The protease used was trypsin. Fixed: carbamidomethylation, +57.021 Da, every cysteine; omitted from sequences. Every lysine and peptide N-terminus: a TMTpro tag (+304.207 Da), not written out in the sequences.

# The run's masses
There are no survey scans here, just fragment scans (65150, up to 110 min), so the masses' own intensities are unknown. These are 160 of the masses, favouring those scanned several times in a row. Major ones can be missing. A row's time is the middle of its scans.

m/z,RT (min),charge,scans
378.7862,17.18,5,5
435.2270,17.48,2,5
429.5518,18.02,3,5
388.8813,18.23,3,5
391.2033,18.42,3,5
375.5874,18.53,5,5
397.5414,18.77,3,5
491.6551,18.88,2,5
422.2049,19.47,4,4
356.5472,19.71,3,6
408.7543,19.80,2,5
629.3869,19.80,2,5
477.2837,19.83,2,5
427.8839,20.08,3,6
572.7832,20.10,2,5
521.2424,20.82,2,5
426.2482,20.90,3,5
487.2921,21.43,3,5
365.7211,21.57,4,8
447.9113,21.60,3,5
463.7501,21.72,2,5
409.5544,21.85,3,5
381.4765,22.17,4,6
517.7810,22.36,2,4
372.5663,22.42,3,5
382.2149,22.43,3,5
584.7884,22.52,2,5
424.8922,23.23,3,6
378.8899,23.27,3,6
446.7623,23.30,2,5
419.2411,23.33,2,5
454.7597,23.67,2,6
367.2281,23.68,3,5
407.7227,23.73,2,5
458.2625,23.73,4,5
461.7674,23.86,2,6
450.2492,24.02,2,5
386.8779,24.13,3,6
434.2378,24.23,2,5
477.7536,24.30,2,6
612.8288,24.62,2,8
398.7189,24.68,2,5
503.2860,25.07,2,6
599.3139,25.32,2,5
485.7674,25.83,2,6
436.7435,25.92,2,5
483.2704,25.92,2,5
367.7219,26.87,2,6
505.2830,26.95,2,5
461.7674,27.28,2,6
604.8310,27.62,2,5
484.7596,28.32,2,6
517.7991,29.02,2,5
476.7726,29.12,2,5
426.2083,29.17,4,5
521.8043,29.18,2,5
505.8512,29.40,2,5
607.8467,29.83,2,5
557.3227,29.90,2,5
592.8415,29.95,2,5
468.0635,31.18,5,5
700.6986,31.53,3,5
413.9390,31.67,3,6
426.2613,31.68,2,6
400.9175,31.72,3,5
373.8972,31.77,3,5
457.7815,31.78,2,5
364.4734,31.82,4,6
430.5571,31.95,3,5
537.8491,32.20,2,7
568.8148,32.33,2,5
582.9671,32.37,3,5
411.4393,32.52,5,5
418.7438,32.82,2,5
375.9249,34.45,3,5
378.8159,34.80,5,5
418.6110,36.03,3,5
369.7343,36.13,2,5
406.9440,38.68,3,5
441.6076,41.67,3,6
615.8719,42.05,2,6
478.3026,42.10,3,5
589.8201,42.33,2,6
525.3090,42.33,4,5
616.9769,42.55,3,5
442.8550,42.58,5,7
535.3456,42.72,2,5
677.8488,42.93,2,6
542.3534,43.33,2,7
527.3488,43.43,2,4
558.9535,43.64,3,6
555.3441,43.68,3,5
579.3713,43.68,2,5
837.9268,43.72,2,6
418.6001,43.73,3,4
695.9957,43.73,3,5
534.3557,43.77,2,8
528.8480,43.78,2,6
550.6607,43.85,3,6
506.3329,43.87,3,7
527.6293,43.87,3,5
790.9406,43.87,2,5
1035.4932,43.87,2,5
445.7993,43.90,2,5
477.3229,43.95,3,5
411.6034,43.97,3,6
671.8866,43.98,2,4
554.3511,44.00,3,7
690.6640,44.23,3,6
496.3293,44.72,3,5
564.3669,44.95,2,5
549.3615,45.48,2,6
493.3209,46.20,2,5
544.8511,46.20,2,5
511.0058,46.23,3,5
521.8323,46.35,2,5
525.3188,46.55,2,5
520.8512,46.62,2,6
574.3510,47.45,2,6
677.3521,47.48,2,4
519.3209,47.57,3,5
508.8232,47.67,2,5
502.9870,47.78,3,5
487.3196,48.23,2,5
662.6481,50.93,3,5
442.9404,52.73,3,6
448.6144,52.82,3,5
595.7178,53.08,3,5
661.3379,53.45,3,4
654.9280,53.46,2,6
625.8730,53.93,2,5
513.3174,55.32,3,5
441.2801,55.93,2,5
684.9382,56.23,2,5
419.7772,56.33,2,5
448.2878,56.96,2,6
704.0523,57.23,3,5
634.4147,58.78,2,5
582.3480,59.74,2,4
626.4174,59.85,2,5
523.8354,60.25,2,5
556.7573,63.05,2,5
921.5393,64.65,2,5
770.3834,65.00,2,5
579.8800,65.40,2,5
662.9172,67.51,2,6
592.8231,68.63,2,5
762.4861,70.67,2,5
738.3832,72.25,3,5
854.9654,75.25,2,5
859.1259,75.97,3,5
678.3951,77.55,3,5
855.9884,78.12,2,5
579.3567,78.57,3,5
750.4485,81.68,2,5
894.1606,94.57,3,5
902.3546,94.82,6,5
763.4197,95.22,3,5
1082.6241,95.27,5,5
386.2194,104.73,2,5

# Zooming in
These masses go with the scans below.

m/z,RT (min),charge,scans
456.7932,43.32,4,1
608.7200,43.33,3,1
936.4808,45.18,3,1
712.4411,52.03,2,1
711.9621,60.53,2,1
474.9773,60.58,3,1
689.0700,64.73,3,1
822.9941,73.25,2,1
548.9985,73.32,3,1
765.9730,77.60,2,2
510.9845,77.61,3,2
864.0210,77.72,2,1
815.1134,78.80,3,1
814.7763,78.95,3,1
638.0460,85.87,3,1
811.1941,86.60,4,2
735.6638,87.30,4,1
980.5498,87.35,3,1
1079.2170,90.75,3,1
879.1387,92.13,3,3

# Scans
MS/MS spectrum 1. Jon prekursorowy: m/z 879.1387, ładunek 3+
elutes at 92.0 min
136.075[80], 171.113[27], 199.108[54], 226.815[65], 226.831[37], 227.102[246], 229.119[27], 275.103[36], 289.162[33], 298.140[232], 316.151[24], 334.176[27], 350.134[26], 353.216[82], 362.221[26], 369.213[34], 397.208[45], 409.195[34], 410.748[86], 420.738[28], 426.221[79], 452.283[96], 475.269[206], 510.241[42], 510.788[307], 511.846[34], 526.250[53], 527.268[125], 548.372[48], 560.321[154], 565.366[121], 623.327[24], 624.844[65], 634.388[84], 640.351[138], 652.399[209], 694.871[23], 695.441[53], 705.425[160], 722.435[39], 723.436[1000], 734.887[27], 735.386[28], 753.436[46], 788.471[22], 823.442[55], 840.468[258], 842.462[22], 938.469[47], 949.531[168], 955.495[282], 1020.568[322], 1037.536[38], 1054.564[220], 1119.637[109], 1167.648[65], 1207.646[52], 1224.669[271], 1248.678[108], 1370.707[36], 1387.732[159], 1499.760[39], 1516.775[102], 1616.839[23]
Rank 1: FLSAPEAVEYGLVDSILTHRN [0.99]
Fragment ions: 723.436 b4 | 1020.568 b7 | 955.495 y8 | 1224.669 y11 | 840.468 y7 | 227.102 int. PE | 298.140 int. APE | 1054.564 y9 | 652.399 b3 | 949.531 b6 | 705.425 b4-H2O | 1387.732 y12 | 640.351 y5 | 527.268 y4 | 565.366 b2 | 1119.637 b8 | 1248.678 b9 | 1516.775 y13 | 452.283 b1 | 634.388 b3-H2O | 136.075 immonium Y | 426.221 y3 | 1167.648 y10 | 823.442 y7-NH3 | 199.108 int. PE-CO | 526.250 int. PEAVE | 695.441 a4 | 1207.646 y11-NH3 | 938.469 y8-NH3 | 753.436 y6 | 397.208 int. PEAV | 510.241 y4-NH3 | 1499.760 y13-NH3 | 1037.536 y9-NH3 | 1370.707 y12-NH3 | 369.213 int. LSAP | 409.195 y3-NH3 | 289.162 y2 | 420.738 y7 2+ | 334.176 int. YGL | 229.119 int. VE | 171.113 int. AV | 350.134 int. EYG | 623.327 y5-NH3 | 316.151 int. DSI

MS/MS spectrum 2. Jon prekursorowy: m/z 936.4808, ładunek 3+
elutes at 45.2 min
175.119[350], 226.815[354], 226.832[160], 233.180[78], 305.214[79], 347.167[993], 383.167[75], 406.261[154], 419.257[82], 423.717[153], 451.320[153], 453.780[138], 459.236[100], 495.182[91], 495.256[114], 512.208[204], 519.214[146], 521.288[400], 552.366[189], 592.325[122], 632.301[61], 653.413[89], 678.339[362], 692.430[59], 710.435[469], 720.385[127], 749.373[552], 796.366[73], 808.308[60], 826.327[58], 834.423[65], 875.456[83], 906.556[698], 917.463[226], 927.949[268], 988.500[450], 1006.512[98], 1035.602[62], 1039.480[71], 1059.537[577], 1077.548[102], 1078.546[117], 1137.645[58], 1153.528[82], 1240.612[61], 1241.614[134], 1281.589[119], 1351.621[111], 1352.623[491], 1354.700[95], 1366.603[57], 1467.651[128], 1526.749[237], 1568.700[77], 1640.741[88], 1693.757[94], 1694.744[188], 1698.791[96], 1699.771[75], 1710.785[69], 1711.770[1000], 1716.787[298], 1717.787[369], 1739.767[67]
Rank 1: NSGDAPAAAPGNNETTEPVGTTK [0.99]
Fragment ions: 906.556 y6 | 1059.537 b9 | 749.373 b5 | 710.435 y4 | 988.500 b8 | 678.339 b4 | 917.463 b7 | 512.208 int. PGNNE | 552.366 y2 | 451.320 y1 | 453.780 y6 2+ | 653.413 y3 | 419.257 b1 | 305.214 tag ion | 383.167 int. PGNN | 1035.602 y7 | 692.430 y4-H2O

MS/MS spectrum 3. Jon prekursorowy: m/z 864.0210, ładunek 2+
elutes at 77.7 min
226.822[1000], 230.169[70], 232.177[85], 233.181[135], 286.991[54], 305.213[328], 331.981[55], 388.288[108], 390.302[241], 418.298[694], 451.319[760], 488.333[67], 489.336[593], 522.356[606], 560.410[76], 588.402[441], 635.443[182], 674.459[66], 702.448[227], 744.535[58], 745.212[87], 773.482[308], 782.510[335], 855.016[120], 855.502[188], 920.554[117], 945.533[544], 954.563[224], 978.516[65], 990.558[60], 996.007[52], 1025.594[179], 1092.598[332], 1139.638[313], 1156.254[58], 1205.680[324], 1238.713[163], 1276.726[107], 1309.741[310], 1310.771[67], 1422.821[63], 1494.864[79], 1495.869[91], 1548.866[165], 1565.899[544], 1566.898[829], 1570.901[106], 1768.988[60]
Rank 1: LAVNAGDFIAK [0.99]
Fragment ions: 451.319 y1 | 418.298 b1 | 522.356 y2 | 489.336 b2 | 945.533 b7 | 588.402 b3 | 782.510 y4 | 1092.598 b8 | 305.213 tag ion | 1205.680 b9 | 1139.638 y8 | 1309.741 y10 | 773.482 b5 | 390.302 a1 | 702.448 b4 | 954.563 y6 | 855.502 parent-NH3 2+ | 635.443 y3 | 1025.594 y7 | 1238.713 y9 | 855.016 parent-H2O 2+ | 1276.726 b10 | 560.410 a3

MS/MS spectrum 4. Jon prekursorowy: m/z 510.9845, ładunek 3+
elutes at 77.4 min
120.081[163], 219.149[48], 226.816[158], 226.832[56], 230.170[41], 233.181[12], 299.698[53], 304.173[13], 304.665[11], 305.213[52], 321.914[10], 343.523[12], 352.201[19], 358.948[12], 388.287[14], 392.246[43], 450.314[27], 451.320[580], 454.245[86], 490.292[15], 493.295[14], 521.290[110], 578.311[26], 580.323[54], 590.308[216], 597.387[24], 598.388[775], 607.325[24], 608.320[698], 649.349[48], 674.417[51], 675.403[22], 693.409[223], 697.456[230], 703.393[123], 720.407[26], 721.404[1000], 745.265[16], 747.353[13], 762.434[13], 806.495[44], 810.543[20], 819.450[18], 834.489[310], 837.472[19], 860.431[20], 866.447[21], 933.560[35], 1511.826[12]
Rank 1: SESLIVFK [0.99]
Fragment ions: 721.404 b4 | 598.388 y2 | 608.320 b3 | 451.320 y1 | 834.489 b5 | 697.456 y3 | 693.409 a4 | 590.308 b3-H2O | 120.081 immonium F | 703.393 b4-H2O | 521.290 b2 | 580.323 a3 | 299.698 y2 2+ | 305.213 tag ion | 806.495 a5 | 392.246 b1 | 933.560 b6 | 810.543 y4 | 493.295 a2
Another precursor seems to contribute: DTGALGLFK/3 at m/z 510.64, with 578.311 b3 | 649.349 b4 | 762.434 b5 | 819.450 b6

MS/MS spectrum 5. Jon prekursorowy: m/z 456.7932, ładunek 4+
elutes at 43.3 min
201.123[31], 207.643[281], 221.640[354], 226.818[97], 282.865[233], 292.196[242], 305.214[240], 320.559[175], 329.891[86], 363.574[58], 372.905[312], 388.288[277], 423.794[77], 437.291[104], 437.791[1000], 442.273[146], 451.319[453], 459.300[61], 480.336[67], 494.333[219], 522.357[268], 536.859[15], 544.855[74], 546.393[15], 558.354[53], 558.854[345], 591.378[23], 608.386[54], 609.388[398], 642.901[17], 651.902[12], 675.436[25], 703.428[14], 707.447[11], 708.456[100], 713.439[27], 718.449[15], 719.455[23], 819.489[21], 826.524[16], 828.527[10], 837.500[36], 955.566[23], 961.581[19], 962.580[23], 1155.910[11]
Rank 1: HKIEVSAK [0.99]
Fragment ions: 437.791 b2 2+ | 451.319 y1 | 609.388 y3 | 221.640 b1 2+ | 558.854 b4 2+ | 372.905 b4 3+ | 522.357 y2 | 292.196 b2 3+ | 305.214 tag ion | 494.333 b3 2+ | 442.273 b1 | 708.456 y4 | 329.891 b3 3+ | 608.386 b5 2+ | 837.500 y5 | 675.436 int. KIE | 591.378 y3-H2O | 819.489 y5-H2O | 642.901 b6-H2O 2+ | 546.393 int. KI | 651.902 b6 2+

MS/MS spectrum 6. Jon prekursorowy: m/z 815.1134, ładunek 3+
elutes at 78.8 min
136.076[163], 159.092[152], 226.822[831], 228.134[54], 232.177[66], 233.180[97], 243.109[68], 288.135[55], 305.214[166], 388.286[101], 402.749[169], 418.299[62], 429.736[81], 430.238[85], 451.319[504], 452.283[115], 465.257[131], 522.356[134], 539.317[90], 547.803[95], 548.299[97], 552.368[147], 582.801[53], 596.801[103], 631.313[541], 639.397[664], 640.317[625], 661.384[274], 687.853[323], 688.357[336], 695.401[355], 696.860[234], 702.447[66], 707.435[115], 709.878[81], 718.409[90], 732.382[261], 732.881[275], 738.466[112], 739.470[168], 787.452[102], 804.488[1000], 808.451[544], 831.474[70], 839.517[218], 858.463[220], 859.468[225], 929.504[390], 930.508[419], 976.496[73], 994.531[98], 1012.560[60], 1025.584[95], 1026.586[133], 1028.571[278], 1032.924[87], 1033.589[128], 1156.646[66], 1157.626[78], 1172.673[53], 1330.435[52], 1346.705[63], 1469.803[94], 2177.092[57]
Rank 1: FSVGYAVQNFDATVSTK via the M+1 peak [0.98]
Fragment ions: 639.397 y3 | 451.319 y1 | 930.508 b6 13C | 929.504 b6 | 695.401 b4 | 1028.571 b7 | 859.468 b5 13C | 858.463 b5 | 839.517 y5 | 739.470 y4 13C | 305.214 tag ion | 136.076 immonium Y | 552.368 y2 | 1026.586 y7 13C | 452.283 b1 | 738.466 y4 | 1025.584 y7 | 539.317 b2 | 1156.646 b8

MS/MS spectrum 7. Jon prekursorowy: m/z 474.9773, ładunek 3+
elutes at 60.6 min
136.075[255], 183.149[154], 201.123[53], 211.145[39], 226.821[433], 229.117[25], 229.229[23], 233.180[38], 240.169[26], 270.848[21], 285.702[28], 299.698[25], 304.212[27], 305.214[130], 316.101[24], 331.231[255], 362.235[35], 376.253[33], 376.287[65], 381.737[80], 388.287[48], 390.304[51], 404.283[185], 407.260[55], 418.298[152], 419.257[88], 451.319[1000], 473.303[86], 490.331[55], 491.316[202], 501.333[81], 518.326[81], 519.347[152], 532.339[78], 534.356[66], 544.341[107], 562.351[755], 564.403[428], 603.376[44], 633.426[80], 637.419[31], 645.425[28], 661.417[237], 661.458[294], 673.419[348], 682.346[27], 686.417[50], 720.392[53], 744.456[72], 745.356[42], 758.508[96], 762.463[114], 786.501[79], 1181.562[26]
Rank 1: VSAVTPIK [0.99]
Fragment ions: 451.319 y1 | 562.351 b3 | 564.403 y2 | 661.458 y3 | 331.231 y3 2+ | 661.417 b4 | 491.316 b2 | 404.283 b1 | 183.149 int. PI-CO | 305.214 tag ion | 762.463 b5 | 544.341 b3-H2O | 473.303 b2-H2O | 633.426 a4 | 744.456 b5-H2O | 534.356 a3 | 376.287 a1 | 201.123 int. VT | 211.145 int. PI

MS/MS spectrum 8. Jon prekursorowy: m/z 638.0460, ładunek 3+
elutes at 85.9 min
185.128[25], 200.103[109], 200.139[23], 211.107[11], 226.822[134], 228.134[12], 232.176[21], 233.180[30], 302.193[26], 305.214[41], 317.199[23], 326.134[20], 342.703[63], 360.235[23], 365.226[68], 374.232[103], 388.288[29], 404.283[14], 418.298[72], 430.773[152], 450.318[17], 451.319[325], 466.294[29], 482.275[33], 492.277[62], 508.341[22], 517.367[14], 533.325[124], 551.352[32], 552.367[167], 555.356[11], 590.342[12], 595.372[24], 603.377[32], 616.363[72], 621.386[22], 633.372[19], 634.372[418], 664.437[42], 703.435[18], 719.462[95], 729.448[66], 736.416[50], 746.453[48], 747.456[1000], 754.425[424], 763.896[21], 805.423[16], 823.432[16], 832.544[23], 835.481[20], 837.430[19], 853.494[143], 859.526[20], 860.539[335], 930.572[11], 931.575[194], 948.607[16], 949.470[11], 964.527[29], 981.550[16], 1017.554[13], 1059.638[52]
Rank 1: LDTLLAQVDSTK [0.99]
Fragment ions: 747.456 b4 | 754.425 y4 | 634.372 b3 | 860.539 b5 | 451.319 y1 | 931.575 b6 | 552.367 y2 | 853.494 y5 | 533.325 b2 | 200.103 int. AQ | 719.462 a4 | 616.363 b3-H2O | 418.298 b1 | 729.448 b4-H2O | 1059.638 b7 | 736.416 y4-H2O | 305.214 tag ion | 482.275 y6-H2O 2+ | 964.527 y6-NH3 | 185.128 int. LA | 200.139 int. QV-CO | 832.544 a5 | 621.386 y3-H2O | 835.481 y5-H2O | 981.550 y6 | 228.134 int. QV

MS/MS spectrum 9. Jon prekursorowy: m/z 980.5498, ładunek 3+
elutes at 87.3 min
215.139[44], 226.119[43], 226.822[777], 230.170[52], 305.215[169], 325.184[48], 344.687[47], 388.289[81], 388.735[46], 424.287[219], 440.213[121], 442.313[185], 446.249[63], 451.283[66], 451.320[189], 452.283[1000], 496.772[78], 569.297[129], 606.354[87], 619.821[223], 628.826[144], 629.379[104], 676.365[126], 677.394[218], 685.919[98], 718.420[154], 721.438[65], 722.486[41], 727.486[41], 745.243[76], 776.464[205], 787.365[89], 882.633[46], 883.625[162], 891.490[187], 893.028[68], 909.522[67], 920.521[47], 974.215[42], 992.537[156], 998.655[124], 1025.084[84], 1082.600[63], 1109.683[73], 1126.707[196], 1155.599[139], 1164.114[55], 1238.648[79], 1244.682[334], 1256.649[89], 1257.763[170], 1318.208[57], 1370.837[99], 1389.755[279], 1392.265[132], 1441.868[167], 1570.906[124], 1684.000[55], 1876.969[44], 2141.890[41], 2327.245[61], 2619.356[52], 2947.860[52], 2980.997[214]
Rank 1: FPGAVDTYTIEALMQDKK [0.99]
Fragment ions: 452.283 b1 | 1244.682 y17 2+ | 424.287 a1 | 677.394 b4 | 776.464 b5 | 1126.707 y4 | 451.320 y1 | 891.490 b6 | 442.313 y2 2+ | 305.215 tag ion | 1441.868 y7 | 883.625 y2 | 992.537 b7 | 1155.599 b8 | 998.655 y3 | 1570.906 y8 | 440.213 int. PGAVD | 629.379 y5 2+ | 1370.837 y6 | 685.919 y6 2+ | 1256.649 b9 | 606.354 b3 | 1025.084 y12 2+ | 1238.648 b9-H2O | 1109.683 y4-NH3 | 893.028 y10 2+ | 721.438 y7 2+ | 1082.600 y13 2+ | 1684.000 y9 | 325.184 int. PGAV | 215.139 int. TI | 226.119 int. PGA

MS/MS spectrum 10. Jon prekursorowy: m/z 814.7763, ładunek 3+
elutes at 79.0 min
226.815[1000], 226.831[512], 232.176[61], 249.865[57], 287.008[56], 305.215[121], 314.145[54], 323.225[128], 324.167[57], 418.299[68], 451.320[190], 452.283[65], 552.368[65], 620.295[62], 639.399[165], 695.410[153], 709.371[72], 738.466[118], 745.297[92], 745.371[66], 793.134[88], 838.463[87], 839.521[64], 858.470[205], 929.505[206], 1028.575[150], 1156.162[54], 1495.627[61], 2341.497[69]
Rank 1: FSVGYAVQNFDATVSTK [0.99]
Fragment ions: 929.505 b6 | 858.470 b5 | 451.320 y1 | 639.399 y3 | 695.410 b4 | 1028.575 b7 | 305.215 tag ion | 738.466 y4 | 452.283 b1 | 552.368 y2 | 839.521 y5

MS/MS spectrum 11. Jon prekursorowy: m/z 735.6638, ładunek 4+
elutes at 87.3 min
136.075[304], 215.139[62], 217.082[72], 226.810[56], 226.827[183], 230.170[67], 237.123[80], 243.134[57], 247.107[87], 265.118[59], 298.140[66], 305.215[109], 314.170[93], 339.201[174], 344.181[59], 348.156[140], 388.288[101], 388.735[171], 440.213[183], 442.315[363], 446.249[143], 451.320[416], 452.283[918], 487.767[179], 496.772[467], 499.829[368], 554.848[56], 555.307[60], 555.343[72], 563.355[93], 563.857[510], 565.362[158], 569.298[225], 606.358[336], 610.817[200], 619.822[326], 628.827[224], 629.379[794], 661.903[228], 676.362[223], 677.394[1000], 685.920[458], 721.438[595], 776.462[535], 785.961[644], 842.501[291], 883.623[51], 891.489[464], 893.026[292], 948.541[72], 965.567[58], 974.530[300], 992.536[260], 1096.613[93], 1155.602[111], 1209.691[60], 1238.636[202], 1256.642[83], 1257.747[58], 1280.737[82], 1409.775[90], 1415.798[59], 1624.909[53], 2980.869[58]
The same neutral mass as scan 9, in a different charge state and at about the same time. Recurring here: scan 9's b9, y1, y2, y2 2+, y5 2+, y6 2+, y7 2+ and y10 2+.
Rank 1: FPGAVDTYTIEALMQDKK [0.99]
Fragment ions: 677.394 b4 | 452.283 b1 | 629.379 y5 2+ | 785.961 y8 2+ | 721.438 y7 2+ | 776.462 b5 | 563.857 y4 2+ | 891.489 b6 | 685.920 y6 2+ | 451.320 y1 | 499.829 y3 2+ | 442.315 y2 2+ | 606.358 b3 | 136.075 immonium Y | 974.530 b7-H2O | 893.026 y10 2+ | 842.501 y9 2+ | 992.536 b7 | 1238.636 b9-H2O | 440.213 int. PGAVD | 1155.602 b8 | 305.215 tag ion | 314.170 int. IEA | 247.107 int. TY-H2O | 1256.642 b9 | 237.123 int. TY-CO | 555.343 y4-NH3 2+ | 217.082 int. DT | 215.139 int. TI | 344.181 int. TIE | 265.118 int. TY | 1257.747 y5 | 243.134 int. IE | 554.848 y4-H2O 2+ | 883.623 y2

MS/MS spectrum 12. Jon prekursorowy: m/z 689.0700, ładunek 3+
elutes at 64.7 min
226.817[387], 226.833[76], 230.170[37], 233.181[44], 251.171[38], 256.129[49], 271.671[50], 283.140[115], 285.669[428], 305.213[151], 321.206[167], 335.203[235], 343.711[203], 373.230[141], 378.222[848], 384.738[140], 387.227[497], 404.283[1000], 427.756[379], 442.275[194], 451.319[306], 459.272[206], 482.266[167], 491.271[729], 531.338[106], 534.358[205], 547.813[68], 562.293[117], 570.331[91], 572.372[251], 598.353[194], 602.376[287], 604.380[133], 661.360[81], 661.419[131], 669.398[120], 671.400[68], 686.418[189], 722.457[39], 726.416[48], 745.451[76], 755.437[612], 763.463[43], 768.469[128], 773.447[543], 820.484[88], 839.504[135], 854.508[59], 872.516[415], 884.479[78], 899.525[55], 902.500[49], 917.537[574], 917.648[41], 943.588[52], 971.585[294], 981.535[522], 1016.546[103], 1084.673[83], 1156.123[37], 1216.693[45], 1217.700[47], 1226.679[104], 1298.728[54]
Rank 1: VPANSVVIPGTQM[Oxidation]K [0.99]
Fragment ions: 404.283 b1 | 491.271 y6 2+ | 755.437 b5-H2O | 917.537 y6-CH4SO | 773.447 b5 | 981.535 y6 | 872.516 b6 | 451.319 y1 | 971.585 b7 | 572.372 b3 | 459.272 y6-CH4SO 2+ | 534.358 y2-CH4SO | 598.353 y2 | 686.418 b4 | 482.266 y6-H2O 2+ | 305.213 tag ion | 283.140 int. PAN | 820.484 y5-CH4SO | 1084.673 b8 | 884.479 y5 | 745.451 a5 | 547.813 y7 2+ | 854.508 b6-H2O | 943.588 a7 | 256.129 int. PGT | 726.416 y3 | 763.463 y4-CH4SO

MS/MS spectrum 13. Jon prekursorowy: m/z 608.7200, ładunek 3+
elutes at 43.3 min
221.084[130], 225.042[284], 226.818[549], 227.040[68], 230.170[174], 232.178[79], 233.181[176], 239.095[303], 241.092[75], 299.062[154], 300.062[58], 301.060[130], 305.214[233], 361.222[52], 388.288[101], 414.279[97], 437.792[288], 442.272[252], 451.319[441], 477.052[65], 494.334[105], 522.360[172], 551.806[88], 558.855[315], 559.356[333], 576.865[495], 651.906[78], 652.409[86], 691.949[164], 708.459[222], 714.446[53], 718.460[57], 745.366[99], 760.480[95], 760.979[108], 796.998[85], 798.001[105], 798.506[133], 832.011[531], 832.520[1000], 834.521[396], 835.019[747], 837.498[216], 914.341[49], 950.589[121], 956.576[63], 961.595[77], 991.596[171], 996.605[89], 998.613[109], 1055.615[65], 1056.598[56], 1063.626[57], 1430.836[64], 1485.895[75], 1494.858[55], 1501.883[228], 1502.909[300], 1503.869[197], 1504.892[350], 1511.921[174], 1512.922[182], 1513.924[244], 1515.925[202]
Same neutral mass as scan 5, in a different charge state and at about the same time. Recurring here: scan 5's b2 2+, b3 2+, b4 2+, b6 2+, y1, y2, y4 and y5.
Rank 1: HKIEVSAK [0.99]
Fragment ions: 451.319 y1 | 559.356 b4 2+ 13C | 558.855 b4 2+ | 437.792 b2 2+ | 442.272 b1 | 305.214 tag ion | 708.459 y4 | 837.498 y5 | 522.360 y2 | 691.949 y7 2+ | 950.589 y6 | 494.334 b3 2+ | 414.279 a1 | 652.409 b6 2+ 13C | 651.906 b6 2+

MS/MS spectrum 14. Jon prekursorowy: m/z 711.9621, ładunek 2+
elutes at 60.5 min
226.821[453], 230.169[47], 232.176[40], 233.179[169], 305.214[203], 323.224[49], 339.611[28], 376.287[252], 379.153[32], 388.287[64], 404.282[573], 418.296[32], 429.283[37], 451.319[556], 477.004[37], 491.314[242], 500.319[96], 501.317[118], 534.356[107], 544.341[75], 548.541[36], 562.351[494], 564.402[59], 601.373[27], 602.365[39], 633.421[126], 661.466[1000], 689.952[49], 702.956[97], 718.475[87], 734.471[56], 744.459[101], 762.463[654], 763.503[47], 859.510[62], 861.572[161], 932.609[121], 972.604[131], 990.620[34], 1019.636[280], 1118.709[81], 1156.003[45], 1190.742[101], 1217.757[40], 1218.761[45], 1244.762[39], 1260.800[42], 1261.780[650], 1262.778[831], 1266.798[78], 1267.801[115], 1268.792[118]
The same neutral mass as scan 7, in a different charge state and at about the same time. Recurring here: scan 7's b1, b2, b3, b5, y1 and y2.
Rank 1: VSAVTPIK [0.99]
Fragment ions: 762.463 b5 | 404.282 b1 | 451.319 y1 | 562.351 b3 | 1019.636 y7 | 376.287 a1 | 491.314 b2 | 305.214 tag ion | 861.572 y5 | 972.604 b7 | 932.609 y6 | 501.317 y7-H2O 2+ | 534.356 a3 | 744.459 b5-H2O | 702.956 parent-H2O 2+ | 544.341 b3-H2O | 564.402 y2 | 734.471 a5

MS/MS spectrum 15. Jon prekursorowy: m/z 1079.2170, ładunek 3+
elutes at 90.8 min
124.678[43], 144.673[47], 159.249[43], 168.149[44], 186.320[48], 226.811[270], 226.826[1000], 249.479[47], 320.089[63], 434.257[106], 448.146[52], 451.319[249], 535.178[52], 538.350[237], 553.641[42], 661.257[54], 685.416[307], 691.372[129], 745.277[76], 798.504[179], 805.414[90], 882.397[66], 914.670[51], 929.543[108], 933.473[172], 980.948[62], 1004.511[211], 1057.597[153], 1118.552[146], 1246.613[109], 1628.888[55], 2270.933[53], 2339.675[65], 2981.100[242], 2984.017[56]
Rank 1: EAWNQANQSGAM[Oxidation]GDLTALQMIFSK [0.99]
Fragment ions: 685.416 y3 | 451.319 y1 | 538.350 y2 | 1004.511 b6 | 798.504 y4 | 933.473 b5 | 1057.597 y6 | 1118.552 b7 | 691.372 b3 | 1246.613 b8 | 929.543 y5 | 434.257 b1 | 805.414 b4 | 320.089 int. M[Oxidation]GD

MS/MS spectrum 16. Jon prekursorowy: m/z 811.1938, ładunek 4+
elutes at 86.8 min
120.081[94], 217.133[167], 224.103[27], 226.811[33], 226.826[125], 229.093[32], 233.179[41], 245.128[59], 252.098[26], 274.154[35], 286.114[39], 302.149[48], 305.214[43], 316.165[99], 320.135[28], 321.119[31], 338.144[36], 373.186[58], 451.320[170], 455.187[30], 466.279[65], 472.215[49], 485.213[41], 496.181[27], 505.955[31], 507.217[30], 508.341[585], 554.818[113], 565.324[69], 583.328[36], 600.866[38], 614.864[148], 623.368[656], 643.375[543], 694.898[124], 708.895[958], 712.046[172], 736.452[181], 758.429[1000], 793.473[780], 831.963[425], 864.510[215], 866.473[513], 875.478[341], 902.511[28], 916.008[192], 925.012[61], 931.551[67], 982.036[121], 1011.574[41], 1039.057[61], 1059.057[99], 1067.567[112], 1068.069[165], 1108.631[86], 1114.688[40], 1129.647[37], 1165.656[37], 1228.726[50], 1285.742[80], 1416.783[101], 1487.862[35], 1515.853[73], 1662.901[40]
Rank 1: IRVEEPTVGMVFSVNNGPFAGLDGK [0.99]
Fragment ions: 758.429 b11 2+ | 708.895 b10 2+ | 793.473 y5 | 623.368 y3 | 508.341 y2 | 643.375 b9 2+ | 866.473 b13-H2O 2+ | 831.963 b12 2+ | 875.478 b13 2+ | 864.510 y6 | 916.008 b14-H2O 2+ | 736.452 y4 | 451.320 y1 | 217.133 int. PF-CO | 1068.069 b17 2+ 13C | 614.864 b8 2+ | 982.036 b15 2+ | 554.818 y8 2+ | 1067.567 b17 2+ | 1416.783 b10 | 316.165 int. PFA | 1059.057 b17-NH3 2+ | 120.081 immonium F | 1108.631 y8 | 1285.742 b9 | 1515.853 b11 | 565.324 b7 2+ | 931.551 b5 | 466.279 b5 2+ | 925.012 b14 2+ | 1039.057 b16 2+ | 245.128 int. PF | 373.186 int. GPFA | 1228.726 b8 | 302.149 int. GPF | 305.214 tag ion | 1011.574 y7 | 286.114 int. NNG | 1129.647 b7 | 1165.656 y9 | 583.328 y9 2+ | 1487.862 a11 | 229.093 int. NN

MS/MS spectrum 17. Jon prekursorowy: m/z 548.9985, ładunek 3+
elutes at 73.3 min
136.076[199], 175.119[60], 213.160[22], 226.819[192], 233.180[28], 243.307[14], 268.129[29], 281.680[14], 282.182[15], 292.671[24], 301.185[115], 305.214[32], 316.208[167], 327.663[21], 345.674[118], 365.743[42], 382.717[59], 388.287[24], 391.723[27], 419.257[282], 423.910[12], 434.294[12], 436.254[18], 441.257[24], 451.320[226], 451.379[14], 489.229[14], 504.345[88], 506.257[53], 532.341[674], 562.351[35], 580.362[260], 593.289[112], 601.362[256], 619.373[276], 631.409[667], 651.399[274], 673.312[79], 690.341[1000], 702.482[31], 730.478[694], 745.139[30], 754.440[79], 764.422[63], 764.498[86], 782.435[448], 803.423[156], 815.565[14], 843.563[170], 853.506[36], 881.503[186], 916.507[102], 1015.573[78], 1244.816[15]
Rank 1: NLSYVLAEK [0.99]
Fragment ions: 532.341 b2 | 782.435 b4 | 419.257 b1 | 619.373 b3 | 651.399 y3 | 580.362 y2 | 601.362 b3-H2O | 451.320 y1 | 136.076 immonium Y | 881.503 b5 | 504.345 a2 | 754.440 a4 | 764.422 b4-H2O | 853.506 a5 | 562.351 y2-H2O | 305.214 tag ion | 213.160 int. VL | 281.680 y2-H2O 2+ | 434.294 y1-NH3

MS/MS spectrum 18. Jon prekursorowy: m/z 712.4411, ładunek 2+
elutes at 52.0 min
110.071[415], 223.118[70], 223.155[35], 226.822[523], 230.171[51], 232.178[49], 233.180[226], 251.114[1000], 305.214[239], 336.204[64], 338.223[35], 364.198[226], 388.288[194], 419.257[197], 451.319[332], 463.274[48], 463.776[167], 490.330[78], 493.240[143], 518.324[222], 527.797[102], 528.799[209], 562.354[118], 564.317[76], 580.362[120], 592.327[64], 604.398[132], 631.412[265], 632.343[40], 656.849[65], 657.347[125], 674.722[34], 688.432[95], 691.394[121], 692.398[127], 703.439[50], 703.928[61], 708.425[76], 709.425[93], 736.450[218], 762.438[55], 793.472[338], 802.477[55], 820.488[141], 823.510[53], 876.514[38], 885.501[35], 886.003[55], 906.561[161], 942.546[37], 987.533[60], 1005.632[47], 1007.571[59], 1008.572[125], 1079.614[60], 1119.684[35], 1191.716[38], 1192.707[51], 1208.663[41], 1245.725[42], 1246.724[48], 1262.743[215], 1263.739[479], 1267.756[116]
Rank 1: NVLGPTSK [0.95]
Fragment ions: 793.472 y5 | 451.319 y1 | 631.412 b3 | 305.214 tag ion | 518.324 b2 | 736.450 y4 | 419.257 b1 | 906.561 y6 | 688.432 b4 | 490.330 a2 | 703.928 parent-NH3 2+ | 703.439 parent-H2O 2+ | 1005.632 y7

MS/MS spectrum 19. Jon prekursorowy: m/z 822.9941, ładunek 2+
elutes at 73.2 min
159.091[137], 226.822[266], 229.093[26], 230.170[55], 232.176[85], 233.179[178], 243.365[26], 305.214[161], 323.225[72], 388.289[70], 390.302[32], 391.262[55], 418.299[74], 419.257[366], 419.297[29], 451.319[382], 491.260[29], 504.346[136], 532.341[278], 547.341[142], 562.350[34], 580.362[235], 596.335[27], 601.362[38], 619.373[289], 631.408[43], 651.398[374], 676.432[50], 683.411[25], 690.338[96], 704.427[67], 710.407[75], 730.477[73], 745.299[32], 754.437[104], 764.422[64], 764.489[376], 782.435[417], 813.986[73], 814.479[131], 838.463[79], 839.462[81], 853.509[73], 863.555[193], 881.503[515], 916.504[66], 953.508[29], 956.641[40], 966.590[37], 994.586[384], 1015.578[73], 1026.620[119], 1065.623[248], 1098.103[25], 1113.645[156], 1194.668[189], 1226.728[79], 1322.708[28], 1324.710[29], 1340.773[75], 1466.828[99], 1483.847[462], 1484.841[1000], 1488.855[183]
The same neutral mass as scan 17, at another charge and at about the same time. The peaks in common include scan 17's b1, b2, b3, b4, b5, y1, y2 and y3.
Rank 1: NLSYVLAEK [0.99]
Fragment ions: 881.503 b5 | 782.435 b4 | 994.586 b6 | 451.319 y1 | 764.489 y4 | 651.398 y3 | 419.257 b1 | 619.373 b3 | 532.341 b2 | 1065.623 b7 | 580.362 y2 | 863.555 y5 | 1194.668 b8 | 305.214 tag ion | 1113.645 y7 | 504.346 a2 | 814.479 parent-NH3 2+ | 1026.620 y6 | 754.437 a4 | 1226.728 y8 | 813.986 parent-H2O 2+ | 853.509 a5 | 764.422 b4-H2O | 391.262 a1 | 601.362 b3-H2O | 966.590 a6 | 562.350 y2-H2O

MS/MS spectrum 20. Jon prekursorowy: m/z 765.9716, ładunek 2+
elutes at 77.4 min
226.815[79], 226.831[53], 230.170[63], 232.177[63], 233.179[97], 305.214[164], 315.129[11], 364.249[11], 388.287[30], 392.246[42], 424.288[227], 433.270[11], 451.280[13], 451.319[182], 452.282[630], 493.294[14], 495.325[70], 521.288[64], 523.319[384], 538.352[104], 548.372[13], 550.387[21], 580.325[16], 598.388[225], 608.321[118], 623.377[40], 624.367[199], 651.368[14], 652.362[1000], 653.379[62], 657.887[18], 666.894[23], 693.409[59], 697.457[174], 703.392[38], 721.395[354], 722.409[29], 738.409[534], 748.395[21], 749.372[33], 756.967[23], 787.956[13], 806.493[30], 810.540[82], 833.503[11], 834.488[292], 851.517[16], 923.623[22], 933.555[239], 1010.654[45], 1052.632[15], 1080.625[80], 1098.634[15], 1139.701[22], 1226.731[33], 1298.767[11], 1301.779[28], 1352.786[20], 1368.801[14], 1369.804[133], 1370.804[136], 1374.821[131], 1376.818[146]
The same neutral mass as scan 4, at another charge and at about the same time. Shared peaks include that scan's b2, b3, b5, b6, y1, y2, y3 and y4.
Rank 1: SESLIVFK [0.99]
Fragment ions: 834.488 b5 | 933.555 b6 | 598.388 y2 | 451.319 y1 | 697.457 y3 | 305.214 tag ion | 608.321 b3 | 810.540 y4 | 1080.625 b7 | 521.288 b2 | 1010.654 y6 | 392.246 b1 | 703.392 b4-H2O | 806.493 a5 | 756.967 parent-H2O 2+ | 1139.701 y7 | 923.623 y5 | 580.325 a3 | 1052.632 a7 | 493.294 a2 | 364.249 a1

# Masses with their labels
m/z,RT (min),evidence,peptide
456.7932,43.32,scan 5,HKIEVSAK
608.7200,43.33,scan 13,HKIEVSAK
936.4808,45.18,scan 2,NSGDAPAAAPGNNETTEPVGTTK
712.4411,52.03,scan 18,NVLGPTSK
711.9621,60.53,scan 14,VSAVTPIK
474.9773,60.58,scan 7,VSAVTPIK
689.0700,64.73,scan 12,VPANSVVIPGTQM[Oxidation]K
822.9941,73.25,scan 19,NLSYVLAEK
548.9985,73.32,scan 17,NLSYVLAEK
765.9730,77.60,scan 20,SESLIVFK
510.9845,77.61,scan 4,SESLIVFK
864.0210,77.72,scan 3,LAVNAGDFIAK
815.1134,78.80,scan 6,FSVGYAVQNFDATVSTK via the M+1 peak
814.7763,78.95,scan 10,FSVGYAVQNFDATVSTK
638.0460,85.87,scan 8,LDTLLAQVDSTK
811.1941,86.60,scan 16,IRVEEPTVGMVFSVNNGPFAGLDGK
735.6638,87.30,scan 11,FPGAVDTYTIEALMQDKK
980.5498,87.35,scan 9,FPGAVDTYTIEALMQDKK
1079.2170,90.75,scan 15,EAWNQANQSGAM[Oxidation]GDLTALQMIFSK
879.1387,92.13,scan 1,FLSAPEAVEYGLVDSILTHRN